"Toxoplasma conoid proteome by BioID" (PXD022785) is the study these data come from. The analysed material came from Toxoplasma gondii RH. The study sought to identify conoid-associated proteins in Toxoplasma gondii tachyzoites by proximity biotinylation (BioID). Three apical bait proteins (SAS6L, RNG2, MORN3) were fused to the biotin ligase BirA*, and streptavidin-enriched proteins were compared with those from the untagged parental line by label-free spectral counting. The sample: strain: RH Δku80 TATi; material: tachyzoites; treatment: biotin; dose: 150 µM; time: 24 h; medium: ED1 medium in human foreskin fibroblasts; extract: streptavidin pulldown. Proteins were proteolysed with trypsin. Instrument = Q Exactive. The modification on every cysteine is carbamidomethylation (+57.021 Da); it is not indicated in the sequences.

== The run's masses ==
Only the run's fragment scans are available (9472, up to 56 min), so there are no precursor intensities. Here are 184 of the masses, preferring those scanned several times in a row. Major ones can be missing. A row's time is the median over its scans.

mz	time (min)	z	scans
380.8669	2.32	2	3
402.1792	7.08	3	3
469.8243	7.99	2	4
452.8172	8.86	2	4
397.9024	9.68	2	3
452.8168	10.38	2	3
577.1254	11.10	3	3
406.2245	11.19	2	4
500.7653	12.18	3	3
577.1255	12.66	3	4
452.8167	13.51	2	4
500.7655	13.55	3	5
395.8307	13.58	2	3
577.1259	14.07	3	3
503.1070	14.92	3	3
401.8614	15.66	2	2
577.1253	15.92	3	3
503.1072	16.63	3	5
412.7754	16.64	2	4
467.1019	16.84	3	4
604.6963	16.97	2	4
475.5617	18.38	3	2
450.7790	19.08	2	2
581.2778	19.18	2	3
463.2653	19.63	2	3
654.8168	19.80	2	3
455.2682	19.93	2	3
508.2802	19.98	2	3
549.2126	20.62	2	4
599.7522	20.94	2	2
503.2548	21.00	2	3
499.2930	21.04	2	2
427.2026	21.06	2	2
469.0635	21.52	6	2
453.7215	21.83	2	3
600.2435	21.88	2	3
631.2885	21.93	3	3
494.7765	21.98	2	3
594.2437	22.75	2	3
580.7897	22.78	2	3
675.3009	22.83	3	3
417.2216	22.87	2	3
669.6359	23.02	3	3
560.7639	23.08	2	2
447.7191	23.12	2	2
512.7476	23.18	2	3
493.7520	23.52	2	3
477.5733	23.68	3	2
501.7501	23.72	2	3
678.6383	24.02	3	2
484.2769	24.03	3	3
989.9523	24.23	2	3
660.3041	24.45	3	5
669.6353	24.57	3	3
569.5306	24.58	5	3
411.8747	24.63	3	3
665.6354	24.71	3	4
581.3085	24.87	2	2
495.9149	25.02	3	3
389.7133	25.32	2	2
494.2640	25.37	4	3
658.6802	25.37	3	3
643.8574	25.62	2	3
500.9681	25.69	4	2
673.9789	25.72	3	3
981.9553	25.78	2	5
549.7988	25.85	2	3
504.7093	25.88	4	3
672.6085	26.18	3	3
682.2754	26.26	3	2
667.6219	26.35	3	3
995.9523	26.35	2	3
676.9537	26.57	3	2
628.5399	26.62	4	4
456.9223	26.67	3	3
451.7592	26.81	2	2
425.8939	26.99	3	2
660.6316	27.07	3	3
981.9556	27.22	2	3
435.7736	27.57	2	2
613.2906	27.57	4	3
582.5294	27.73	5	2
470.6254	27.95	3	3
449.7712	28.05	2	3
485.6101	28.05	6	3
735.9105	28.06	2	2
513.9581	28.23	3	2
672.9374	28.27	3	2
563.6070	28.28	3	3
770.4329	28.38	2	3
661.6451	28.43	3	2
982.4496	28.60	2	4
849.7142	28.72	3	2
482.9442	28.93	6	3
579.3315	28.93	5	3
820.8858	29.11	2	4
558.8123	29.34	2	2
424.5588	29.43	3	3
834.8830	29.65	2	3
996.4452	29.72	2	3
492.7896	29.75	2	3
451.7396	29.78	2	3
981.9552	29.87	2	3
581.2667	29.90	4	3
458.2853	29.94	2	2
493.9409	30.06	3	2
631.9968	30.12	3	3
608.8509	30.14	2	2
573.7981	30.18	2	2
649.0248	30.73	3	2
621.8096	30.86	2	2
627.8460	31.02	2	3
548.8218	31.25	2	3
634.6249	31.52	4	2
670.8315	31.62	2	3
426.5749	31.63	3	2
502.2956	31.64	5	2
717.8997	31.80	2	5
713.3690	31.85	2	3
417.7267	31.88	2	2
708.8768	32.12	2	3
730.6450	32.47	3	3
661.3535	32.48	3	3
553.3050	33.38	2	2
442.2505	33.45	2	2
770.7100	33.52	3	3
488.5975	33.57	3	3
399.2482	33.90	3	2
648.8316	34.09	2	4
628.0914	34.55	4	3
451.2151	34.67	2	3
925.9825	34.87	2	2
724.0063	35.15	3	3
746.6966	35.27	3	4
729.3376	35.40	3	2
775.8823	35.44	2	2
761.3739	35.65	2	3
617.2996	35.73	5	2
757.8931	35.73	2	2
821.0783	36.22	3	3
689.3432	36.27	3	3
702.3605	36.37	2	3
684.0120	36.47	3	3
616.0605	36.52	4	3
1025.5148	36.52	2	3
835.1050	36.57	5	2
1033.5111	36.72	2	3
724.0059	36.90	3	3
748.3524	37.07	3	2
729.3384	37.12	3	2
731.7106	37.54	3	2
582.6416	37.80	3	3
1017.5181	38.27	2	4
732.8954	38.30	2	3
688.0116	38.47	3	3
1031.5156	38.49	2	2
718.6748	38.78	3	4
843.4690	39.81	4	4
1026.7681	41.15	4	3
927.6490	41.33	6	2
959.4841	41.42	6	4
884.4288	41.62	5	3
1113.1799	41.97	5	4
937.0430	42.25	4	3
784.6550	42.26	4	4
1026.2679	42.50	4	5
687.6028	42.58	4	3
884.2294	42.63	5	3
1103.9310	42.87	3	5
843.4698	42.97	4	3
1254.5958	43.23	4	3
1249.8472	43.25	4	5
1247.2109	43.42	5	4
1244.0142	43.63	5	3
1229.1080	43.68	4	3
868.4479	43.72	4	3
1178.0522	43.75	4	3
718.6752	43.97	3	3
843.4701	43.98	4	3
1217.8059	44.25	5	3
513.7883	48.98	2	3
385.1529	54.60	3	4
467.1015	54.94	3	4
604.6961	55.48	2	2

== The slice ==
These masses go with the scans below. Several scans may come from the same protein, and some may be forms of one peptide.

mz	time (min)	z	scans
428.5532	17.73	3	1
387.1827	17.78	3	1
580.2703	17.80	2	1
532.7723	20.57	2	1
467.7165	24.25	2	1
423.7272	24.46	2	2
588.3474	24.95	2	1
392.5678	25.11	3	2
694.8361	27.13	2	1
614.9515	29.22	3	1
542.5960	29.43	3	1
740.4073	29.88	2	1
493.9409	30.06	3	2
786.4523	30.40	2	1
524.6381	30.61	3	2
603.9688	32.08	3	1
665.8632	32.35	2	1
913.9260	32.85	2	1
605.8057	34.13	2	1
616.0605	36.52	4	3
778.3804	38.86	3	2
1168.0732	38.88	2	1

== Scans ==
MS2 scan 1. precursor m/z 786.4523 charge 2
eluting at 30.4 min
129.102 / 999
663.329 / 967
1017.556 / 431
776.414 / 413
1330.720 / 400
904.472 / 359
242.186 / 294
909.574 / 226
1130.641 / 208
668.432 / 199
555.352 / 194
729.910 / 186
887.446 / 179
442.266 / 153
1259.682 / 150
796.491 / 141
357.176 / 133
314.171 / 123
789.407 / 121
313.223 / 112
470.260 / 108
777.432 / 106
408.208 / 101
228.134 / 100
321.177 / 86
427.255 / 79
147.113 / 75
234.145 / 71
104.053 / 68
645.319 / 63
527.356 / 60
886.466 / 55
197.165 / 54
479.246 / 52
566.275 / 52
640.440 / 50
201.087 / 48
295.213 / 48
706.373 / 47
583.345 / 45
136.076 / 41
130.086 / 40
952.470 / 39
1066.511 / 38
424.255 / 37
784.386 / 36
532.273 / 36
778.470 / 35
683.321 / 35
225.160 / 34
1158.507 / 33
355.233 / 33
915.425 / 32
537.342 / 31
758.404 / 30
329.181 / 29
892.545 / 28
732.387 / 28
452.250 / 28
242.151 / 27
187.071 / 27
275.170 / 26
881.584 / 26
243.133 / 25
Fragment matches: 147.11 = y1 +K, 234.15 = y2 +S, 321.18 = y3 +S, 408.21 = y4 +S, 479.25 = y5 +A, 566.28 = y6 +S, 663.33 = y7 +P, 776.41 = y8 +L, 904.47 = y9 +Q, 1017.56 = y10 +L, 1130.64 = y11 +L, 1259.68 = y12 +E, 1330.72 = y13 +A, 729.91 = y14++ +K, 242.19 = b2 +LK, 313.22 = b3 +A, 442.27 = b4 +E, 555.35 = b5 +L, 668.43 = b6 +L, 796.49 = b7 +Q, 909.57 = b8 +L, 129.10 = y1-H2O, 130.09 = y1-NH3, 645.32 = y7-H2O, 758.40 = y8-H2O, 886.47 = y9-H2O, 887.45 = y9-NH3, 225.16 = b2-NH3, 295.21 = b3-H2O, 424.26 = b4-H2O, 537.34 = b5-H2O, 892.55 = b8-NH3, 527.36 = a5, 640.44 = a6, 881.58 = a8, 201.09 = AE internal, 242.15 = LQ internal, 243.13 = EL internal, 314.17 = AEL internal, 329.18 = KAE internal, 355.23 = LLQ internal, 427.26 = AELL internal
Interpretation: LKAELLQLPSASSSK
Probability correct: 99%
Not ruled out: nothing close
Protein: Acetyl-CoA carboxylase ACC1 (TGRH88_000360, A0A7J6KFZ0)

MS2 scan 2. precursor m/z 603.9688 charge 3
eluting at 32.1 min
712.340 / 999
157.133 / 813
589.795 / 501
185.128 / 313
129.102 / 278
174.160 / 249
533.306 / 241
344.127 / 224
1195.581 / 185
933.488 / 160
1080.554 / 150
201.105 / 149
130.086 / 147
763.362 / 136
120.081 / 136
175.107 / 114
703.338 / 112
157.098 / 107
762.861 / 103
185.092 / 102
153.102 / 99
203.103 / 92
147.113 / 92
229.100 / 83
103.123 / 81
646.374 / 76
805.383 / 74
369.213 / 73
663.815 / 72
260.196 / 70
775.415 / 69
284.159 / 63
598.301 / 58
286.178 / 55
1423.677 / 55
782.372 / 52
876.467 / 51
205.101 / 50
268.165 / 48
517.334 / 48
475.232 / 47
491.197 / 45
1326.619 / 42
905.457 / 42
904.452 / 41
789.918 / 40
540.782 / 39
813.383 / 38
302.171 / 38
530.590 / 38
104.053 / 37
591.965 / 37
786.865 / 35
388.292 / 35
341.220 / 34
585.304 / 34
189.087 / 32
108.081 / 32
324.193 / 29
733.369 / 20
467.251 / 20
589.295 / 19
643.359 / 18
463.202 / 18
Fragment matches: 147.11 = y1 +K, 260.20 = y2 +L, 388.29 = y3 +K, 517.33 = y4 +E, 646.37 = y5 +E, 775.42 = y6 +E, 876.47 = y7 +T, 933.49 = y8 +G, 467.25 = y8++, 1080.55 = y9 +F, 540.78 = y9++, 1195.58 = y10 +D, 598.30 = y10++, 1326.62 = y11 +M, 663.82 = y11++, 1423.68 = y12 +P, 712.34 = y12++, 762.86 = y13++ +T, 813.38 = y14++ +T, 185.13 = b2 +AL, 286.18 = b3 +T, 129.10 = y1-H2O, 130.09 = y1-NH3, 589.30 = y10-H2O++, 703.34 = y12-H2O++, 268.17 = b3-H2O, 369.21 = b4-H2O, 157.13 = a2, 175.11 = TT-CO internal, 185.09 = TT-H2O internal, 201.11 = PM-CO internal, 203.10 = TT internal, 229.10 = PM internal, 344.13 = PMD internal, 491.20 = PMDF internal, 104.05 = imm(M), 120.08 = imm(F), 763.36 = y13++ M+1
Interpretation: ALTTPMDFGTEEEKLK
Probability correct: 99%
Not ruled out: nothing close
Protein: Acetyl-CoA carboxylase ACC1 (TGRH88_000360, A0A7J6KFZ0)

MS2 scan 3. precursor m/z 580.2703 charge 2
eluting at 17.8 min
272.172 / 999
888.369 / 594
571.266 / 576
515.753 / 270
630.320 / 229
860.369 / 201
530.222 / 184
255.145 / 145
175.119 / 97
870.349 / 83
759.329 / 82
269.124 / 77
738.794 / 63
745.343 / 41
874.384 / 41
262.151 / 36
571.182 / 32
Fragment matches: 175.12 = y1 +R, 272.17 = y2 +P, 630.32 = y5 +TQE, 745.34 = y6 +D, 874.38 = y7 +E, 515.75 = y8++ +R, 530.22 = b4, 759.33 = b6 +TQ, 888.37 = b7 +E, 255.15 = y2-NH3, 269.12 = b2-NH3, 870.35 = b7-H2O, 860.37 = a7, 571.27 = precursor-H2O++
Interpretation: EREDTQEPR
Probability correct: 99%
Not ruled out: nothing close
Protein: Acetyl-CoA carboxylase ACC1 (TGRH88_000360, A0A7J6KFZ0)

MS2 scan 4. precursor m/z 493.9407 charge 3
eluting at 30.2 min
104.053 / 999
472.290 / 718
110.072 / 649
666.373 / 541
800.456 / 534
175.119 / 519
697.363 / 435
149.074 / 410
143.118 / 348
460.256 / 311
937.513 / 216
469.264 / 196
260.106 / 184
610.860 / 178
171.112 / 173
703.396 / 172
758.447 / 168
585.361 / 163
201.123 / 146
Fragment matches: 175.12 = y1 +R, 472.29 = y4 +PSL, 800.46 = y7 +SLQ, 937.51 = y8 +H, 469.26 = y8++, 610.86 = y11++ +GII, 260.11 = b2 +MQ, 460.26 = y8-H2O++, 666.37 = y12-NH3++, 143.12 = GI-CO internal, 171.11 = GI internal, 201.12 = SL internal, 104.05 = imm(M), 110.07 = imm(H)
Interpretation: MQGIIHSLQPSLR
Probability correct: 90%
Not ruled out: nothing close
Protein: Acetyl-CoA carboxylase ACC1 (TGRH88_000360, A0A7J6KFZ0)

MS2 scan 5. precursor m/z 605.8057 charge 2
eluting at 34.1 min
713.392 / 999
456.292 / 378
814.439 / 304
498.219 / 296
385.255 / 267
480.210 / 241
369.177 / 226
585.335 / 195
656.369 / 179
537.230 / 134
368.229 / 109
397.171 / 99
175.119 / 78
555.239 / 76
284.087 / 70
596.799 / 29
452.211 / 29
Fragment matches: 175.12 = y1 +R, 385.26 = y3 +PL, 456.29 = y4 +A, 585.34 = y5 +E, 656.37 = y6 +A, 713.39 = y7 +G, 814.44 = y8 +T, 284.09 = b3 +[Gln->pyro-Glu]-QGD, 397.17 = b4 +L, 498.22 = b5 +T, 555.24 = b6 +G, 368.23 = y3-NH3, 480.21 = b5-H2O, 537.23 = b6-H2O, 369.18 = a4, 596.80 = precursor-H2O++
Interpretation: [Gln->pyro-Glu]-QGDLTGAEAPLR
Probability correct: 99%
Not ruled out: nothing close
Protein: Acetyl-CoA carboxylase ACC1 (TGRH88_000360, A0A7J6KFZ0)

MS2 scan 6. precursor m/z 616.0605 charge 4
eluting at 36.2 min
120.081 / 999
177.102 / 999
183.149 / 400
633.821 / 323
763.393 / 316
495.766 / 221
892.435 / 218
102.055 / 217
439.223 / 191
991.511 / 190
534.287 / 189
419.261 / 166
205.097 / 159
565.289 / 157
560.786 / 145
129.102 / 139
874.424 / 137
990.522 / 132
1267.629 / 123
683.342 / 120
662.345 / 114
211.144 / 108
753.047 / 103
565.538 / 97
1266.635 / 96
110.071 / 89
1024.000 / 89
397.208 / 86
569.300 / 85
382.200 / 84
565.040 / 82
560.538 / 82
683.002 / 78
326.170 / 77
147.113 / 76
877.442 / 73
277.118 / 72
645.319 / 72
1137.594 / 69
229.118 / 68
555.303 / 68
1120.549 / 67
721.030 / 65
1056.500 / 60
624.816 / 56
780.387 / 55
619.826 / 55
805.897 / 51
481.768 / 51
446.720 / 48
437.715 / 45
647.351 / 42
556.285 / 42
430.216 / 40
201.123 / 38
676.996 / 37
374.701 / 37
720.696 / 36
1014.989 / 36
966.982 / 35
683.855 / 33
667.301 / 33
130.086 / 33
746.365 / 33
Fragment matches: 147.11 = y1 +K, 419.26 = y4 +GSK, 534.29 = y5 +D, 662.35 = y6 +Q, 763.39 = y7 +T, 382.20 = y7++, 892.44 = y8 +E, 446.72 = y8++, 991.51 = y9 +V, 1120.55 = y10 +E, 805.90 = y14++, 874.42 = y15++ +H, 1024.00 = y18++ +DAL, 683.00 = y18+++, 720.70 = y19+++ +I, 753.05 = y20+++ +P, 565.04 = y20++++, 205.10 = b2 +GF, 129.10 = y1-H2O, 130.09 = y1-NH3, 645.32 = y6-NH3, 746.37 = y7-NH3, 437.72 = y8-H2O++, 1014.99 = y18-H2O++, 177.10 = a2, 183.15 = PI-CO internal, 201.12 = ID-CO internal, 211.14 = PI internal, 229.12 = ID internal, 277.12 = FE internal, 326.17 = PID internal, 397.21 = PIDA internal, 647.35 = PIDALH internal, 102.06 = imm(E), 110.07 = imm(H), 120.08 = imm(F), 565.29 = y20++++ M+1, 565.54 = y20++++ M+2, 683.34 = y18+++ M+1, 721.03 = y19+++ M+1
Interpretation: GFPIDALHTELFEVETQDGSKK
Probability correct: 99%
Not ruled out: nothing close
Protein: Acetyl-CoA carboxylase ACC1 (TGRH88_000360, A0A7J6KFZ0)

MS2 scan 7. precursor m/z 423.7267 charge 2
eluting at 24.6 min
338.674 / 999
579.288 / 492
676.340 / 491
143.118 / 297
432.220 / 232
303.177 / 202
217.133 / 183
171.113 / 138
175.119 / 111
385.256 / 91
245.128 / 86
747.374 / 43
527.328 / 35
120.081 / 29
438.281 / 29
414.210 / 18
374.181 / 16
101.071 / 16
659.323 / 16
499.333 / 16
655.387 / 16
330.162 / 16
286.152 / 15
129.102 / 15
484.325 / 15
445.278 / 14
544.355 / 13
Fragment matches: 175.12 = y1 +R, 303.18 = y2 +Q, 432.22 = y3 +E, 579.29 = y4 +F, 676.34 = y5 +P, 338.67 = y5++, 747.37 = y6 +A, 171.11 = b2 +VA, 286.15 = y2-NH3, 414.21 = y3-H2O, 330.16 = y5-NH3++, 143.12 = a2, 217.13 = PF-CO internal, 245.13 = PF internal, 101.07 = imm(Q), 120.08 = imm(F)
Interpretation: VAPFEQR
Probability correct: 99%
Not ruled out: nothing close
Protein: Acetyl-CoA carboxylase ACC1 (TGRH88_000360, A0A7J6KFZ0)

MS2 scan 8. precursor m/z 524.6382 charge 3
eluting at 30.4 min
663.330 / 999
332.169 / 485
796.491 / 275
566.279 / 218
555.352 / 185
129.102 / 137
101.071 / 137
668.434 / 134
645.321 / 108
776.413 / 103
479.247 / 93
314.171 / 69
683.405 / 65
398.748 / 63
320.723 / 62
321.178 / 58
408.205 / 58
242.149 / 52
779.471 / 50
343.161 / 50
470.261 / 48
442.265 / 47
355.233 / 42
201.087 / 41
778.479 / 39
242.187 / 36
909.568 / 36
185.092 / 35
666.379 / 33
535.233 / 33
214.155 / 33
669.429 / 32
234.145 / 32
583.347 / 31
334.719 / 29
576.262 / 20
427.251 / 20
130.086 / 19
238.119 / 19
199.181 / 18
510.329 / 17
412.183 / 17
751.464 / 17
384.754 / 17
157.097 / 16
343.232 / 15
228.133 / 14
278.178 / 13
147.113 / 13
The same neutral mass as scan 1, at another charge and at about the same time. Recurring here: that scan's y1, y2, y3, y4, y5, y6, y7 and y8.
Fragment matches: 147.11 = y1 +K, 234.15 = y2 +S, 321.18 = y3 +S, 408.21 = y4 +S, 479.25 = y5 +A, 566.28 = y6 +S, 663.33 = y7 +P, 332.17 = y7++, 776.41 = y8 +L, 242.19 = b2 +LK, 442.27 = b4 +AE, 555.35 = b5 +L, 278.18 = b5++, 668.43 = b6 +L, 334.72 = b6++, 796.49 = b7 +Q, 398.75 = b7++, 909.57 = b8 +L, 129.10 = y1-H2O, 130.09 = y1-NH3, 645.32 = y7-H2O, 778.48 = b7-H2O, 779.47 = b7-NH3, 157.10 = PS-CO internal, 185.09 = PS internal, 201.09 = AE internal, 214.16 = LQ-CO internal, 242.15 = LQ internal, 314.17 = AEL internal, 343.16 = PSAS internal, 355.23 = LLQ internal, 101.07 = imm(Q)
Interpretation: LKAELLQLPSASSSK
Probability correct: 99%
Not ruled out: nothing close
Protein: Acetyl-CoA carboxylase ACC1 (TGRH88_000360, A0A7J6KFZ0)

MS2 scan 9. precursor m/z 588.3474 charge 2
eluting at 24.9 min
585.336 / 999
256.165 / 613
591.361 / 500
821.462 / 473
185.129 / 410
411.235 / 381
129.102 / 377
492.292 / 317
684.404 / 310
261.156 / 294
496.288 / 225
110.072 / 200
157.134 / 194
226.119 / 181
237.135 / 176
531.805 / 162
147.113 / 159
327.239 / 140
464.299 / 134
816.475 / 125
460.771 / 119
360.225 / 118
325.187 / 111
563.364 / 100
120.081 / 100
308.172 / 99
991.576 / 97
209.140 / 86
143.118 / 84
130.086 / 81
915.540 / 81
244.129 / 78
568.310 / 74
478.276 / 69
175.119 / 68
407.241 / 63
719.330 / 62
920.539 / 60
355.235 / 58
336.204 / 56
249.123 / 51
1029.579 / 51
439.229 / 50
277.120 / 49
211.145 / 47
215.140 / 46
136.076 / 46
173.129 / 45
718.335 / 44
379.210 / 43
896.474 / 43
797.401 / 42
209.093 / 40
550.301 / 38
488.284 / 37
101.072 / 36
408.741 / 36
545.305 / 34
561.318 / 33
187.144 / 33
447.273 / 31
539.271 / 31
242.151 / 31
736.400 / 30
Fragment matches: 147.11 = y1 +K, 261.16 = y2 +N, 360.23 = y3 +V, 488.28 = y4 +Q, 585.34 = y5 +P, 684.40 = y6 +V, 821.46 = y7 +H, 411.24 = y7++, 920.54 = y8 +V, 460.77 = y8++, 991.58 = y9 +A, 496.29 = y9++, 531.81 = y10++ +A, 185.13 = b2 +LA, 256.17 = b3 +A, 355.24 = b4 +V, 492.29 = b5 +H, 591.36 = b6 +V, 816.48 = b8 +PQ, 408.74 = b8++, 915.54 = b9 +V, 1029.58 = b10 +N, 129.10 = y1-H2O, 130.09 = y1-NH3, 244.13 = y2-NH3, 568.31 = y5-NH3, 157.13 = a2, 327.24 = a4, 464.30 = a5, 563.36 = a6, 209.14 = VH-CO internal, 226.12 = PQ internal, 237.14 = VH internal, 242.15 = AAV internal, 308.17 = AVH internal, 325.19 = VPQ internal, 336.20 = VHV internal, 379.21 = AAVH internal, 407.24 = AVHV internal, 439.23 = PQVN internal, 101.07 = imm(Q), 110.07 = imm(H)
Interpretation: LAAVHVPQVNK
Probability correct: 99%
Not ruled out: nothing close
Protein: Acetyl-CoA carboxylase ACC1 (TGRH88_000360, A0A7J6KFZ0)

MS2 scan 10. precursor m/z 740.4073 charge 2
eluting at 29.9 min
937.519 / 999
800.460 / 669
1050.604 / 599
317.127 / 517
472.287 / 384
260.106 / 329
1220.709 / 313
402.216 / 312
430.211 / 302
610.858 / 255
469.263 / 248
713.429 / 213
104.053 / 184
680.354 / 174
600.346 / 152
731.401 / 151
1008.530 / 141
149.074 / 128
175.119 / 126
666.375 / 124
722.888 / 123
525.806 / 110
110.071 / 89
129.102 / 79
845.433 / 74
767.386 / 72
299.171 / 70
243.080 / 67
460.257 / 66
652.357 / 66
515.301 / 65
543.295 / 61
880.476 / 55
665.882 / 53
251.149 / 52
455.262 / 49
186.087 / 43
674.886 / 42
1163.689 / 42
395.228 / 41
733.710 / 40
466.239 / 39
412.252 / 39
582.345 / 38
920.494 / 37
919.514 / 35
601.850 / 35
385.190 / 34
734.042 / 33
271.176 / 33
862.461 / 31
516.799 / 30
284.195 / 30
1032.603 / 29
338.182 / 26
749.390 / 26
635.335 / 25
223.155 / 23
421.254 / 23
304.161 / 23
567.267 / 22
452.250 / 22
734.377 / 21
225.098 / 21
Same neutral mass as scan 4, at another charge and at about the same time. Shared peaks include that scan's b2, y1, y4, y7, y8, y8++ and y11++.
Fragment matches: 175.12 = y1 +R, 472.29 = y4 +PSL, 600.35 = y5 +Q, 713.43 = y6 +L, 800.46 = y7 +S, 937.52 = y8 +H, 469.26 = y8++, 1050.60 = y9 +I, 525.81 = y9++, 1163.69 = y10 +I, 582.35 = y10++, 1220.71 = y11 +G, 610.86 = y11++, 674.89 = y12++ +Q, 260.11 = b2 +MQ, 317.13 = b3 +G, 430.21 = b4 +I, 543.30 = b5 +I, 680.35 = b6 +H, 767.39 = b7 +S, 880.48 = b8 +L, 1008.53 = b9 +Q, 271.18 = y2-NH3, 455.26 = y4-NH3, 919.51 = y8-H2O, 920.49 = y8-NH3, 460.26 = y8-H2O++, 1032.60 = y9-H2O, 516.80 = y9-H2O++, 601.85 = y11-H2O++, 665.88 = y12-H2O++, 666.38 = y12-NH3++, 243.08 = b2-NH3, 862.46 = b8-H2O, 402.22 = a4, 515.30 = a5, 652.36 = a6, 731.40 = precursor-H2O++, 186.09 = QG internal, 223.16 = IH-CO internal, 225.10 = HS internal, 251.15 = IH internal, 284.20 = GII internal, 299.17 = QGI internal, 338.18 = IHS internal, 412.25 = QGII internal, 421.25 = GIIH internal, 466.24 = HSLQ internal, 104.05 = imm(M), 110.07 = imm(H)
Interpretation: MQGIIHSLQPSLR
Probability correct: 99%
Not ruled out: nothing close
Protein: Acetyl-CoA carboxylase ACC1 (TGRH88_000360, A0A7J6KFZ0)

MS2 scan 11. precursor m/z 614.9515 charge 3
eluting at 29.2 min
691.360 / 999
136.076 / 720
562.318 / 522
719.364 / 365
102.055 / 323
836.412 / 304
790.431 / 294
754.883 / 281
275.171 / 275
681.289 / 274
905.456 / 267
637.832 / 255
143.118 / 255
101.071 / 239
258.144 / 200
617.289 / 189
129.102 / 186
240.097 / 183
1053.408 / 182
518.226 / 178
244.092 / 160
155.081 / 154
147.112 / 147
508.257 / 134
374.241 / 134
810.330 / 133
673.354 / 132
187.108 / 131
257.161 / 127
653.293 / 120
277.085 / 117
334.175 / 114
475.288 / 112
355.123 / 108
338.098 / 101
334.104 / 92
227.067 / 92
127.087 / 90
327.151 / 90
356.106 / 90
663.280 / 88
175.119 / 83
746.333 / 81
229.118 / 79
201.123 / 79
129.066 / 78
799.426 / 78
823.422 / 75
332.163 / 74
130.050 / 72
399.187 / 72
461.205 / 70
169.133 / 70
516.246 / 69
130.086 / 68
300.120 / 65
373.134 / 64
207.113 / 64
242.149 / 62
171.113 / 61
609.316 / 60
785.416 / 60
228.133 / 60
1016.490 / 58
Fragment matches: 147.11 = y1 +K, 275.17 = y2 +Q, 374.24 = y3 +V, 475.29 = y4 +T, 562.32 = y5 +S, 691.36 = y6 +E, 790.43 = y7 +V, 905.46 = y8 +D, 332.16 = b3 +LAM[Oxidation], 461.21 = b4 +E, 518.23 = b5 +G, 681.29 = b6 +Y, 810.33 = b7 +E, 1053.41 = b9 +QD, 129.10 = y1-H2O, 130.09 = y1-NH3, 257.16 = y2-H2O, 258.14 = y2-NH3, 673.35 = y6-H2O, 1016.49 = y9-NH3, 508.26 = y9-H2O++, 617.29 = b6-CH4SO, 663.28 = b6-H2O, 746.33 = b7-CH4SO, 653.29 = a6, 201.12 = TV internal, 228.13 = VQ internal, 229.12 = VE internal, 244.09 = QD internal, 277.09 = M[Oxidation]E internal, 334.10 = M[Oxidation]EG internal, 355.12 = EQD-H2O internal, 373.13 = EQD internal, 101.07 = imm(Q), 102.06 = imm(E), 136.08 = imm(Y)
Interpretation: LAM[Oxidation]EGYEQDVESTVQK
Probability correct: 99%
Not ruled out: nothing close
Protein: Acetyl-CoA carboxylase ACC1 (TGRH88_000360, A0A7J6KFZ0)

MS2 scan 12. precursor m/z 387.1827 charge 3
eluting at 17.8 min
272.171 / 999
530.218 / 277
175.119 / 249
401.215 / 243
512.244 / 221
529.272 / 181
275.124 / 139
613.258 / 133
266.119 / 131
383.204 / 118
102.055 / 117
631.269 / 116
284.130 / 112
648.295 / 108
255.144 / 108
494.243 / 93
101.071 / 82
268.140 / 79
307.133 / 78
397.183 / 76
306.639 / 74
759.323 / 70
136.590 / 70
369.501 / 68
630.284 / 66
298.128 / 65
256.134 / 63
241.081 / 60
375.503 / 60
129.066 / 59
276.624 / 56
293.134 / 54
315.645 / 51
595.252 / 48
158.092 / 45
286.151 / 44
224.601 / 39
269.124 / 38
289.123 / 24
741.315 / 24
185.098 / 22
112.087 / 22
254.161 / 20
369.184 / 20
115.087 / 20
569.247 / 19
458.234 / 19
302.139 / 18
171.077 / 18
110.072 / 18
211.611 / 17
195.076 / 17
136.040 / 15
The same neutral mass as scan 3, in a different charge state and at about the same time. Shared peaks include that scan's b4, b6, y1 and y2.
Fragment matches: 175.12 = y1 +R, 272.17 = y2 +P, 136.59 = y2++, 401.22 = y3 +E, 529.27 = y4 +Q, 286.15 = b2 +ER, 530.22 = b4 +ED, 631.27 = b5 +T, 759.32 = b6 +Q, 158.09 = y1-NH3, 254.16 = y2-H2O, 255.14 = y2-NH3, 383.20 = y3-H2O, 512.24 = y4-NH3, 256.13 = y4-H2O++, 268.14 = b2-H2O, 269.12 = b2-NH3, 397.18 = b3-H2O, 613.26 = b5-H2O, 307.13 = b5-H2O++, 741.32 = b6-H2O, 102.06 = a1, 101.07 = imm(Q), 112.09 = imm(R-NH3)
Interpretation: EREDTQEPR
Probability correct: 99%
Not ruled out: nothing close
Protein: Acetyl-CoA carboxylase ACC1 (TGRH88_000360, A0A7J6KFZ0)

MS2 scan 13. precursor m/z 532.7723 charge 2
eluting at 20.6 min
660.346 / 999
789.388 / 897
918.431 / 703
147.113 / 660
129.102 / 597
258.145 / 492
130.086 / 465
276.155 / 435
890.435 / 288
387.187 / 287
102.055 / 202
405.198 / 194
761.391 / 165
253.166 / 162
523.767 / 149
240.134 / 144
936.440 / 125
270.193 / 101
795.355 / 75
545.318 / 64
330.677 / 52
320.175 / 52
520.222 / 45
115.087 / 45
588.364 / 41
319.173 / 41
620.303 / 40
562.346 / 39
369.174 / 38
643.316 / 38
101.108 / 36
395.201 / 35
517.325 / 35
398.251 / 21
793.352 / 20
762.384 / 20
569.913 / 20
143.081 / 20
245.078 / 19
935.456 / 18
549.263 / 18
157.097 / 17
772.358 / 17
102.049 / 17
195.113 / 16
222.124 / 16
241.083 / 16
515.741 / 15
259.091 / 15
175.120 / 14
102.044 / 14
Fragment matches: 147.11 = y1 +K, 276.16 = y2 +E, 405.20 = y3 +E, 520.22 = y4 +D, 795.36 = y6 +QF, 270.19 = b2 +LR, 398.25 = b3 +Q, 545.32 = b4 +F, 660.35 = b5 +D, 330.68 = b5++, 789.39 = b6 +E, 395.20 = b6++, 918.43 = b7 +E, 129.10 = y1-H2O, 130.09 = y1-NH3, 258.15 = y2-H2O, 387.19 = y3-H2O, 253.17 = b2-NH3, 643.32 = b5-NH3, 772.36 = b6-NH3, 517.33 = a4, 761.39 = a6, 890.44 = a7, 523.77 = precursor-H2O++, 241.08 = EE-H2O internal, 245.08 = DE internal, 259.09 = EE internal, 101.11 = imm(K), 102.06 = imm(E)
Interpretation: LRQFDEEK
Probability correct: 99%
Not ruled out: nothing close
Protein: Acetyl-CoA carboxylase ACC1 (TGRH88_000360, A0A7J6KFZ0)

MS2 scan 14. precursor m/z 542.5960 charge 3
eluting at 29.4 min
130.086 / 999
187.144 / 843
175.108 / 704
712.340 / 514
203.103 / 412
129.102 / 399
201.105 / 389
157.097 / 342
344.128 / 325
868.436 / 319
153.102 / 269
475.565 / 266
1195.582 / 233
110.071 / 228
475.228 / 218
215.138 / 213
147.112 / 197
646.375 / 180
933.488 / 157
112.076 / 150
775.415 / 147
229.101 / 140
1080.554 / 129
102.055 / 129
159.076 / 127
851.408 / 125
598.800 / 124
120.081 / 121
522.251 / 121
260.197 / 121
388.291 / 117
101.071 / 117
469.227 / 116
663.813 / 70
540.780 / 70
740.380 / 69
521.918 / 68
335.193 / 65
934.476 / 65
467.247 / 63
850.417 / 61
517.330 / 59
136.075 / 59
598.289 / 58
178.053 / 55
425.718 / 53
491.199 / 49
Against scan 2, the neutral mass is about 184.12 Da lighter. The peaks in common include that scan's y8, y8++, y9, y9++, y10, y10++, y11++ and y12++.
Fragment matches: 147.11 = y1 +K, 260.20 = y2 +L, 388.29 = y3 +K, 517.33 = y4 +E, 646.38 = y5 +E, 775.42 = y6 +E, 933.49 = y8 +GT, 467.25 = y8++, 1080.55 = y9 +F, 540.78 = y9++, 1195.58 = y10 +D, 598.29 = y10++, 663.81 = y11++ +M, 712.34 = y12++ +P, 475.23 = y12+++, 203.10 = b2 +TT, 129.10 = y1-H2O, 130.09 = y1-NH3, 175.11 = a2, 159.08 = GT internal, 201.11 = PM-CO internal, 229.10 = PM internal, 344.13 = PMD internal, 102.06 = imm(E), 120.08 = imm(F), 475.57 = y12+++ M+1
Interpretation: TTPMDFGTEEEKLK
Probability correct: 99%
Not ruled out: nothing close
Protein: Acetyl-CoA carboxylase ACC1 (TGRH88_000360, A0A7J6KFZ0)

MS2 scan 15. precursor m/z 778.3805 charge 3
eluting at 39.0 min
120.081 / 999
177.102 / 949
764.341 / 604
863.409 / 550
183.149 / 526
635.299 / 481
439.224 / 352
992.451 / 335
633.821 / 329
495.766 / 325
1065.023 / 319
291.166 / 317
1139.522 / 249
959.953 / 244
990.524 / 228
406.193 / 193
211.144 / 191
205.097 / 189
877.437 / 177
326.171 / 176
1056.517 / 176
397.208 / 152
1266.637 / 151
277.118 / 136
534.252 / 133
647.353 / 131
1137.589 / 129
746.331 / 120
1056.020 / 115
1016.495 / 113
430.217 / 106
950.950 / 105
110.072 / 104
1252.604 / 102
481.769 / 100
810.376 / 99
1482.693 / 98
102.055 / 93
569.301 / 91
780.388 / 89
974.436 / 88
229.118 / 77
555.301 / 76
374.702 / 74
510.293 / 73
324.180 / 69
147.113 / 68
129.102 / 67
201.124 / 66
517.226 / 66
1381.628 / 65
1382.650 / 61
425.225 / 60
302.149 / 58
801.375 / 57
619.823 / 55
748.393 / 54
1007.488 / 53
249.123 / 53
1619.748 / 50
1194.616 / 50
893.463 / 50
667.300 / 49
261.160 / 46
Relative to scan 6, the neutral mass is about 128.09 Da lighter. Recurring here: that scan's b2 and y1. Moved by the same mass: that scan's y4 to 291.17 (y3 here), y5 to 406.19 (y4 here), y6 to 534.25 (y5 here), y7 to 635.30 (y6 here), y8 to 764.34 (y7 here).
Fragment matches: 147.11 = y1 +K, 291.17 = y3 +GS, 406.19 = y4 +D, 534.25 = y5 +Q, 635.30 = y6 +T, 764.34 = y7 +E, 863.41 = y8 +V, 992.45 = y9 +E, 1139.52 = y10 +F, 1252.60 = y11 +L, 1482.69 = y13 +TE, 1619.75 = y14 +H, 810.38 = y14++, 959.95 = y17++ +DAL, 1016.50 = y18++ +I, 1065.02 = y19++ +P, 205.10 = b2 +GF, 302.15 = b3 +P, 1194.62 = b11, 129.10 = y1-H2O, 517.23 = y5-NH3, 746.33 = y7-H2O, 974.44 = y9-H2O, 801.38 = y14-H2O++, 950.95 = y17-H2O++, 1007.49 = y18-H2O++, 1056.02 = y19-H2O++, 1056.52 = y19-NH3++, 177.10 = a2, 183.15 = PI-CO internal, 201.12 = ID-CO internal, 211.14 = PI internal, 229.12 = ID internal, 249.12 = FE-CO internal, 261.16 = LF internal, 277.12 = FE internal, 326.17 = PID internal, 397.21 = PIDA internal, 510.29 = PIDAL internal, 647.35 = PIDALH internal, 102.06 = imm(E), 110.07 = imm(H), 120.08 = imm(F)
Interpretation: GFPIDALHTELFEVETQDGSK
Probability correct: 99%
Not ruled out: nothing close
Protein: Acetyl-CoA carboxylase ACC1 (TGRH88_000360, A0A7J6KFZ0)

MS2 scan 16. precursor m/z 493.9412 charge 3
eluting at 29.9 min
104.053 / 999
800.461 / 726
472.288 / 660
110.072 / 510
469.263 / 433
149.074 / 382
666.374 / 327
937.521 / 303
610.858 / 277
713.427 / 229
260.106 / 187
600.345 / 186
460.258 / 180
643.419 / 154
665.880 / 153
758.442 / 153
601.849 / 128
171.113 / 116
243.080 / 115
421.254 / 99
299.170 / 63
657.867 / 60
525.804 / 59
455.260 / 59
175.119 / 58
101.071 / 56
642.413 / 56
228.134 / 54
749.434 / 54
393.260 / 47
Same precursor as scan 4 and at about the same time. The peaks in common include scan 4's b2, y1, y4, y7, y8, y8++ and y11++.
Fragment matches: 175.12 = y1 +R, 472.29 = y4 +PSL, 600.35 = y5 +Q, 713.43 = y6 +L, 800.46 = y7 +S, 937.52 = y8 +H, 469.26 = y8++, 525.80 = y9++ +I, 610.86 = y11++ +GI, 260.11 = b2 +MQ, 455.26 = y4-NH3, 228.13 = y4-NH3++, 460.26 = y8-H2O++, 601.85 = y11-H2O++, 665.88 = y12-H2O++, 666.37 = y12-NH3++, 243.08 = b2-NH3, 171.11 = GI internal, 299.17 = QGI internal, 421.25 = GIIH internal, 101.07 = imm(Q), 104.05 = imm(M), 110.07 = imm(H)
Interpretation: MQGIIHSLQPSLR
Probability correct: 99%
Not ruled out: nothing close
Protein: Acetyl-CoA carboxylase ACC1 (TGRH88_000360, A0A7J6KFZ0)

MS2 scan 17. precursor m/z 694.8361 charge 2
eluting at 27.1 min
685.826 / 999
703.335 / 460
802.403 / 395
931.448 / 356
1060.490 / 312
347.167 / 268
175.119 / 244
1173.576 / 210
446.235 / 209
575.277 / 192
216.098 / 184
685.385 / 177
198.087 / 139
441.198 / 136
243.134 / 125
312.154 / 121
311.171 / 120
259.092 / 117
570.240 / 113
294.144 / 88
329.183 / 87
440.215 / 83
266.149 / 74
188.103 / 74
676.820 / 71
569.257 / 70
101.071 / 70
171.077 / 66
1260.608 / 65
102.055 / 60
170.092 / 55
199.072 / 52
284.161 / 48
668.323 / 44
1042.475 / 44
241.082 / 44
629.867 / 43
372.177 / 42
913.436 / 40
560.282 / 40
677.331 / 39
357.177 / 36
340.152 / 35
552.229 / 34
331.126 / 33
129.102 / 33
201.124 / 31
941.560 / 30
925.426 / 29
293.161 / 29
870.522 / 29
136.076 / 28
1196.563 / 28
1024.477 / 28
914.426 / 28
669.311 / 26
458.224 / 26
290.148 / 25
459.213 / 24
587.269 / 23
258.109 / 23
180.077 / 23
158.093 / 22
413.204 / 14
Fragment matches: 175.12 = y1 +R, 290.15 = y2 +D, 347.17 = y3 +G, 446.24 = y4 +V, 575.28 = y5 +E, 703.34 = y6 +Q, 802.40 = y7 +V, 931.45 = y8 +E, 1060.49 = y9 +E, 1173.58 = y10 +L, 1260.61 = y11 +S, 216.10 = b2 +QS, 329.18 = b3 +L, 458.22 = b4 +E, 587.27 = b5 +E, 158.09 = y1-NH3, 913.44 = y8-H2O, 914.43 = y8-NH3, 1042.48 = y9-H2O, 198.09 = b2-H2O, 199.07 = b2-NH3, 311.17 = b3-H2O, 312.15 = b3-NH3, 440.22 = b4-H2O, 441.20 = b4-NH3, 569.26 = b5-H2O, 570.24 = b5-NH3, 668.32 = b6-H2O, 669.31 = b6-NH3, 925.43 = b8-H2O, 101.07 = a1, 188.10 = a2, 685.83 = precursor-H2O++, 201.12 = SL internal, 241.08 = EE-H2O internal, 243.13 = LE internal, 258.11 = QE internal, 259.09 = EE internal, 357.18 = EVQ internal, 372.18 = LEE internal, 102.06 = imm(E)
Interpretation: QSLEEVQEVGDR
Probability correct: 99%
Not ruled out: nothing close
Protein: Acetyl-CoA carboxylase ACC1 (TGRH88_000360, A0A7J6KFZ0)

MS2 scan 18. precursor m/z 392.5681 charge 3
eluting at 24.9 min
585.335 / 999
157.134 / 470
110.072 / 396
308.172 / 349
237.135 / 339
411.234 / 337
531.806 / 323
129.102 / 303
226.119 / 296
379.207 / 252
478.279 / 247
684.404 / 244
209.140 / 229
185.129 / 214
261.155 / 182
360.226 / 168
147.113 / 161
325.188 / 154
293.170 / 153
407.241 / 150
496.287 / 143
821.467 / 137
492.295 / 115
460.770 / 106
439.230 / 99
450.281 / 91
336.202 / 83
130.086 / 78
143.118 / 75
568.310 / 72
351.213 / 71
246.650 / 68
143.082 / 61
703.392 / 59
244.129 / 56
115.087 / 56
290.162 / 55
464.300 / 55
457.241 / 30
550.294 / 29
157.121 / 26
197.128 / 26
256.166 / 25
Same neutral mass as scan 9, in a different charge state and at about the same time. The peaks in common include scan 9's y3, y5, y6, y7, y7++, y8++, y9++ and y10++.
Fragment matches: 147.11 = y1 +K, 261.16 = y2 +N, 360.23 = y3 +V, 585.34 = y5 +PQ, 293.17 = y5++, 684.40 = y6 +V, 821.47 = y7 +H, 411.23 = y7++, 460.77 = y8++ +V, 496.29 = y9++ +A, 531.81 = y10++ +A, 185.13 = b2 +LA, 256.17 = b3 +A, 492.30 = b5 +VH, 246.65 = b5++, 129.10 = y1-H2O, 130.09 = y1-NH3, 244.13 = y2-NH3, 568.31 = y5-NH3, 157.13 = a2, 464.30 = a5, 115.09 = AA-CO internal, 143.08 = AA internal, 197.13 = VP internal, 209.14 = VH-CO internal, 226.12 = PQ internal, 237.14 = VH internal, 308.17 = AVH internal, 325.19 = VPQ internal, 336.20 = VHV internal, 379.21 = AAVH internal, 407.24 = AVHV internal, 439.23 = PQVN internal, 110.07 = imm(H)
Interpretation: LAAVHVPQVNK
Probability correct: 99%
Not ruled out: nothing close
Protein: Acetyl-CoA carboxylase ACC1 (TGRH88_000360, A0A7J6KFZ0)

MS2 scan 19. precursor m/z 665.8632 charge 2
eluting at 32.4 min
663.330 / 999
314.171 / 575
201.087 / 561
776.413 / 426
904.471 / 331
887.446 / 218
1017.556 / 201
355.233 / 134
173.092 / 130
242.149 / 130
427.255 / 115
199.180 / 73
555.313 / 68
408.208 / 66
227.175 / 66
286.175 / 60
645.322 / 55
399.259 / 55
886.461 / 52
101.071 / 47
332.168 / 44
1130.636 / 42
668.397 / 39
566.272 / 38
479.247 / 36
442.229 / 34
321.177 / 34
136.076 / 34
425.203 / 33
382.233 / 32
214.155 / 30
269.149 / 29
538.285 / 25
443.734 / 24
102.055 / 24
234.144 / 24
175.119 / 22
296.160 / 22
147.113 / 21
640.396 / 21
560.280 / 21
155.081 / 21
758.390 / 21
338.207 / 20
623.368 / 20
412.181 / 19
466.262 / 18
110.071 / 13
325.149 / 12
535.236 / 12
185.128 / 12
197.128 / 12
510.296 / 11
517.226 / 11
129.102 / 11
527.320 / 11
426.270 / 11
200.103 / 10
Compared with scan 1, this peptide measures about 241.18 Da lighter. The peaks in common include that scan's y4, y5, y6, y7, y8, y9, y10 and y11. Shifted by that mass: scan 1's b4 to 201.09 (b2 here), b5 to 314.17 (b3 here), b6 to 427.26 (b4 here), b7 to 555.31 (b5 here), b8 to 668.40 (b6 here).
Fragment matches: 147.11 = y1 +K, 234.14 = y2 +S, 321.18 = y3 +S, 408.21 = y4 +S, 479.25 = y5 +A, 566.27 = y6 +S, 663.33 = y7 +P, 332.17 = y7++, 776.41 = y8 +L, 904.47 = y9 +Q, 1017.56 = y10 +L, 1130.64 = y11 +L, 201.09 = b2 +AE, 314.17 = b3 +L, 427.26 = b4 +L, 555.31 = b5 +Q, 668.40 = b6 +L, 129.10 = y1-H2O, 645.32 = y7-H2O, 886.46 = y9-H2O, 887.45 = y9-NH3, 443.73 = y9-H2O++, 296.16 = b3-H2O, 538.29 = b5-NH3, 173.09 = a2, 286.18 = a3, 399.26 = a4, 527.32 = a5, 199.18 = LL-CO internal, 214.16 = LQ-CO internal, 227.18 = LL internal, 242.15 = LQ internal, 355.23 = LLQ internal, 517.23 = PSASSS internal, 101.07 = imm(Q), 102.06 = imm(E)
Interpretation: AELLQLPSASSSK
Probability correct: 99%
Not ruled out: nothing close
Protein: Acetyl-CoA carboxylase ACC1 (TGRH88_000360, A0A7J6KFZ0)

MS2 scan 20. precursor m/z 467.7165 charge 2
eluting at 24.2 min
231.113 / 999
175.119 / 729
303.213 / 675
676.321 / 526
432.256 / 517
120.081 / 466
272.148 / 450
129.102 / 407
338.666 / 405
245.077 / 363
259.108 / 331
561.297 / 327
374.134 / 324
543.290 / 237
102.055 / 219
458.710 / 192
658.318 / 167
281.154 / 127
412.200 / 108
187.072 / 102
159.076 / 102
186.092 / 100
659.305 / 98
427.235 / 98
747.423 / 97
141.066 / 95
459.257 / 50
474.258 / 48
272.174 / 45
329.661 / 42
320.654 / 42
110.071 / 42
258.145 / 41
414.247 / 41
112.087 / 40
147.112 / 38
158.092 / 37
Fragment matches: 175.12 = y1 +R, 303.21 = y2 +K, 432.26 = y3 +E, 561.30 = y4 +E, 281.15 = y4++, 676.32 = y5 +D, 338.67 = y5++, 412.20 = y6++ +F, 259.11 = b2 +[Gln->pyro-Glu]-QF, 374.13 = b3 +D, 158.09 = y1-NH3, 414.25 = y3-H2O, 543.29 = y4-H2O, 272.15 = y4-H2O++, 658.32 = y5-H2O, 329.66 = y5-H2O++, 231.11 = a2, 458.71 = precursor-H2O++, 245.08 = DE internal, 258.15 = EK internal, 102.06 = imm(E), 112.09 = imm(R-NH3), 120.08 = imm(F)
Interpretation: [Gln->pyro-Glu]-QFDEEKR
Probability correct: 99%
Not ruled out: nothing close
Protein: Acetyl-CoA carboxylase ACC1 (TGRH88_000360, A0A7J6KFZ0)

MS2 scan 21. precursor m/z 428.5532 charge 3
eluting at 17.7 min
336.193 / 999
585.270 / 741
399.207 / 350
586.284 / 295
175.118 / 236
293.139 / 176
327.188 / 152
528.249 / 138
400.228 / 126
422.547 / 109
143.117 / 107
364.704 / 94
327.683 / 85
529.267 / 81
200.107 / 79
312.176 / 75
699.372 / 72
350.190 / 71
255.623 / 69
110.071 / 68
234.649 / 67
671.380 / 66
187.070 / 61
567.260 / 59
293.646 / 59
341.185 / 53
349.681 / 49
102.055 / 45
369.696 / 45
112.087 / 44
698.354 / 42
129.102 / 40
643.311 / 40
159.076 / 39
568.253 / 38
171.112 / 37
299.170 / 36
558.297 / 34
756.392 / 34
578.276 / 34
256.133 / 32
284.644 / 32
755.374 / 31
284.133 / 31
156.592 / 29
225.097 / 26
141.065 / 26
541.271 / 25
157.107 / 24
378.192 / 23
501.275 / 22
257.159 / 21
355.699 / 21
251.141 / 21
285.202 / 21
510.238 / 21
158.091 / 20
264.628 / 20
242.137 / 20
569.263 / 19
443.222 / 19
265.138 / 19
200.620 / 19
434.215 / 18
Fragment matches: 175.12 = y1 +R, 312.18 = y2 +H, 156.59 = y2++, 399.21 = y3 +S, 200.11 = y3++, 528.25 = y4 +E, 264.63 = y4++, 585.27 = y5 +G, 293.14 = y5++, 698.35 = y6 +L, 349.68 = y6++, 755.37 = y7 +G, 378.19 = y7++, 285.20 = b2 +RK, 400.23 = b3 +D, 200.62 = b3++, 529.27 = b4 +E, 265.14 = b4++, 293.65 = b5++ +G, 699.37 = b6 +L, 350.19 = b6++, 756.39 = b7 +G, 443.22 = b8++ +E, 157.11 = y1-H2O, 158.09 = y1-NH3, 510.24 = y4-H2O, 255.62 = y4-H2O++, 567.26 = y5-H2O, 284.13 = y5-H2O++, 256.13 = b4-H2O++, 569.26 = b5-NH3, 284.64 = b5-H2O++, 341.19 = b6-H2O++, 369.70 = b7-H2O++, 434.22 = b8-H2O++, 501.28 = a4, 671.38 = a6, 422.55 = precursor-H2O+++, 143.12 = GL-CO internal, 159.08 = EG-CO internal, 171.11 = GL internal, 187.07 = EG internal, 225.10 = SH internal, 102.06 = imm(E), 110.07 = imm(H), 112.09 = imm(R-NH3)
Interpretation: RKDEGLGESHR
Probability correct: 99%
Not ruled out: nothing close
Protein: Acetyl-CoA carboxylase ACC1 (TGRH88_000360, A0A7J6KFZ0)

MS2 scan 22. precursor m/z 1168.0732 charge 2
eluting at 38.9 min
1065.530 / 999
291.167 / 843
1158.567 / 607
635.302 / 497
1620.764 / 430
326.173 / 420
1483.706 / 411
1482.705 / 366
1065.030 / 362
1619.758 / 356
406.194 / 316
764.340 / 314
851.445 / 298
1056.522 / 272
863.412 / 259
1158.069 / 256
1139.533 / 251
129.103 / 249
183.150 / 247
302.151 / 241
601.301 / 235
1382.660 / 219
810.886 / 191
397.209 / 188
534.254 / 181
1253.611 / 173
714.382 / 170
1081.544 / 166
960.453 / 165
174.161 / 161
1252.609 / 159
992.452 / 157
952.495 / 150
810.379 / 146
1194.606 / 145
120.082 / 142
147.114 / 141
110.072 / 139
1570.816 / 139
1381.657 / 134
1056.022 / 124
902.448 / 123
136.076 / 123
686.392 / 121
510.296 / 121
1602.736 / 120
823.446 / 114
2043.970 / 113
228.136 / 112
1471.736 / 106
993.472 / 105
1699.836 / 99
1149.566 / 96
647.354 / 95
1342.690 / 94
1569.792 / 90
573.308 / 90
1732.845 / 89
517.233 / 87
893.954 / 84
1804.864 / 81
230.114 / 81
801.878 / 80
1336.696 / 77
Fragment matches: 147.11 = y1 +K, 291.17 = y3 +GS, 406.19 = y4 +D, 534.25 = y5 +Q, 635.30 = y6 +T, 764.34 = y7 +E, 863.41 = y8 +V, 992.45 = y9 +E, 1139.53 = y10 +F, 1252.61 = y11 +L, 1381.66 = y12 +E, 1482.71 = y13 +T, 1619.76 = y14 +H, 810.38 = y14++, 1732.85 = y15 +L, 902.45 = y16++ +A, 1065.03 = y19++ +PID, 302.15 = b3 +GFP, 601.30 = b6 +IDA, 714.38 = b7 +L, 851.45 = b8 +H, 952.50 = b9 +T, 1081.54 = b10 +E, 1194.61 = b11 +L, 1569.79 = b14 +FEV, 129.10 = y1-H2O, 517.23 = y5-NH3, 1602.74 = y14-NH3, 801.88 = y14-NH3++, 1056.02 = y19-H2O++, 1056.52 = y19-NH3++, 573.31 = a6, 686.39 = a7, 823.45 = a8, 1158.07 = precursor-H2O++, 1158.57 = precursor-NH3++, 230.11 = TQ internal, 326.17 = PID internal, 397.21 = PIDA internal, 510.30 = PIDAL internal, 647.35 = PIDALH internal, 110.07 = imm(H), 120.08 = imm(F), 810.89 = y14++ M+1, 1065.53 = y19++ M+1, 1253.61 = y11 M+1, 1382.66 = y12 M+1, 1483.71 = y13 M+1, 1620.76 = y14 M+1
Interpretation: GFPIDALHTELFEVETQDGSK isolated at M+2
Probability correct: 99%
Not ruled out: nothing close
Protein: Acetyl-CoA carboxylase ACC1 (TGRH88_000360, A0A7J6KFZ0)

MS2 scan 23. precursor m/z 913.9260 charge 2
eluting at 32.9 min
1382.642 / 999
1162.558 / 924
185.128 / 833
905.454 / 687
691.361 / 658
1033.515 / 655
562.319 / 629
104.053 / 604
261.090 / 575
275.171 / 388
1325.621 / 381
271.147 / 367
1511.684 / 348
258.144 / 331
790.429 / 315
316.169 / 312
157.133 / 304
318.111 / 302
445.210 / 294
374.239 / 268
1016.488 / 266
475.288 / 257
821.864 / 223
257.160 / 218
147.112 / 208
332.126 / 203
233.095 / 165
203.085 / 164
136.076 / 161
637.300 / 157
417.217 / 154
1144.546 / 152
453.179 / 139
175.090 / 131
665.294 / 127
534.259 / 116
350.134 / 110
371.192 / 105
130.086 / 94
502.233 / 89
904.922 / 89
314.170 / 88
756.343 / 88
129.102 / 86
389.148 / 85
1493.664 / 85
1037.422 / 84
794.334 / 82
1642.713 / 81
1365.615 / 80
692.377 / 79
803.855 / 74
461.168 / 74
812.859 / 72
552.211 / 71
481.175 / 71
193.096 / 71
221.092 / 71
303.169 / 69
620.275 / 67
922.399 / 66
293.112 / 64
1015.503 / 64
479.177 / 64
Compared with scan 11, this peptide measures about 16.00 Da lighter. Shared peaks include that scan's y1, y2, y3, y4, y5, y6, y7 and y8. Moved by the same mass: that scan's b3 to 316.17, b4 to 445.21, b5 to 502.23, b6 to 665.29, b7 to 794.33.
Fragment matches: 147.11 = y1 +K, 275.17 = y2 +Q, 374.24 = y3 +V, 475.29 = y4 +T, 562.32 = y5 +S, 691.36 = y6 +E, 790.43 = y7 +V, 905.45 = y8 +D, 1033.52 = y9 +Q, 1162.56 = y10 +E, 1325.62 = y11 +Y, 1382.64 = y12 +G, 1511.68 = y13 +E, 756.34 = y13++, 1642.71 = y14 +M, 821.86 = y14++, 185.13 = b2 +LA, 316.17 = b3 +M, 445.21 = b4 +E, 502.23 = b5 +G, 665.29 = b6 +Y, 794.33 = b7 +E, 922.40 = b8 +Q, 1037.42 = b9 +D, 129.10 = y1-H2O, 130.09 = y1-NH3, 257.16 = y2-H2O, 258.14 = y2-NH3, 1015.50 = y9-H2O, 1016.49 = y9-NH3, 1144.55 = y10-H2O, 1365.62 = y12-NH3, 1493.66 = y13-H2O, 812.86 = y14-H2O++, 157.13 = a2, 417.22 = a4, 637.30 = a6, 904.92 = precursor-H2O++, 175.09 = AM-CO internal, 193.10 = GY-CO internal, 203.09 = AM internal, 221.09 = GY internal, 233.10 = ME-CO internal, 261.09 = ME internal, 293.11 = YE internal, 318.11 = MEG internal, 332.13 = AME internal, 350.13 = EGY internal, 389.15 = AMEG internal, 479.18 = EGYE internal, 481.18 = MEGY internal, 104.05 = imm(M), 136.08 = imm(Y)
Interpretation: LAMEGYEQDVESTVQK
Probability correct: 99%
Not ruled out: nothing close
Protein: Acetyl-CoA carboxylase ACC1 (TGRH88_000360, A0A7J6KFZ0)

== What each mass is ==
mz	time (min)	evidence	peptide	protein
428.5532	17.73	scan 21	RKDEGLGESHR	Acetyl-CoA carboxylase ACC1 (A0A7J6KFZ0)
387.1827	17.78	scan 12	EREDTQEPR	Acetyl-CoA carboxylase ACC1 (A0A7J6KFZ0)
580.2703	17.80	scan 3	EREDTQEPR	Acetyl-CoA carboxylase ACC1 (A0A7J6KFZ0)
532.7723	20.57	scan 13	LRQFDEEK	Acetyl-CoA carboxylase ACC1 (A0A7J6KFZ0)
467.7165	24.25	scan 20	[Gln->pyro-Glu]-QFDEEKR	Acetyl-CoA carboxylase ACC1 (A0A7J6KFZ0)
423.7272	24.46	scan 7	VAPFEQR	Acetyl-CoA carboxylase ACC1 (A0A7J6KFZ0)
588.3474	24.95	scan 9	LAAVHVPQVNK	Acetyl-CoA carboxylase ACC1 (A0A7J6KFZ0)
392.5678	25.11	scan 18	LAAVHVPQVNK	Acetyl-CoA carboxylase ACC1 (A0A7J6KFZ0)
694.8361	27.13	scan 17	QSLEEVQEVGDR	Acetyl-CoA carboxylase ACC1 (A0A7J6KFZ0)
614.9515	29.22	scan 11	LAM[Oxidation]EGYEQDVESTVQK	Acetyl-CoA carboxylase ACC1 (A0A7J6KFZ0)
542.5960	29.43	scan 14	TTPMDFGTEEEKLK	Acetyl-CoA carboxylase ACC1 (A0A7J6KFZ0)
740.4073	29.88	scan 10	MQGIIHSLQPSLR	Acetyl-CoA carboxylase ACC1 (A0A7J6KFZ0)
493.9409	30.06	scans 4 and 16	MQGIIHSLQPSLR	Acetyl-CoA carboxylase ACC1 (A0A7J6KFZ0)
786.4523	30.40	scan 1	LKAELLQLPSASSSK	Acetyl-CoA carboxylase ACC1 (A0A7J6KFZ0)
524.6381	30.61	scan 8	LKAELLQLPSASSSK	Acetyl-CoA carboxylase ACC1 (A0A7J6KFZ0)
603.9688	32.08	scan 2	ALTTPMDFGTEEEKLK	Acetyl-CoA carboxylase ACC1 (A0A7J6KFZ0)
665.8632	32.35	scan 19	AELLQLPSASSSK	Acetyl-CoA carboxylase ACC1 (A0A7J6KFZ0)
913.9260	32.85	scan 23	LAMEGYEQDVESTVQK	Acetyl-CoA carboxylase ACC1 (A0A7J6KFZ0)
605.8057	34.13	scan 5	[Gln->pyro-Glu]-QGDLTGAEAPLR	Acetyl-CoA carboxylase ACC1 (A0A7J6KFZ0)
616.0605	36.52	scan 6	GFPIDALHTELFEVETQDGSKK	Acetyl-CoA carboxylase ACC1 (A0A7J6KFZ0)
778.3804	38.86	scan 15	GFPIDALHTELFEVETQDGSK	Acetyl-CoA carboxylase ACC1 (A0A7J6KFZ0)
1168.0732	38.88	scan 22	GFPIDALHTELFEVETQDGSK isolated at M+2	Acetyl-CoA carboxylase ACC1 (A0A7J6KFZ0)

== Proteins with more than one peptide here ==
- Scans 1, 2, 3, 4, 5, 6, 7, 8, 9, 10, 11, 12, 13, 14, 15, 16, 17, 18, 19, 20, 21, 22 and 23: 16 peptides of Acetyl-CoA carboxylase ACC1 (TGRH88_000360, A0A7J6KFZ0). These scans cover residues 1084-1099, 1231-1237, 1241-1255, 1309-1330, 1341-1352, 1360-1371, 1376-1403, 1409-1424, 1427-1439 and 1445-1455 of its 2600 residues.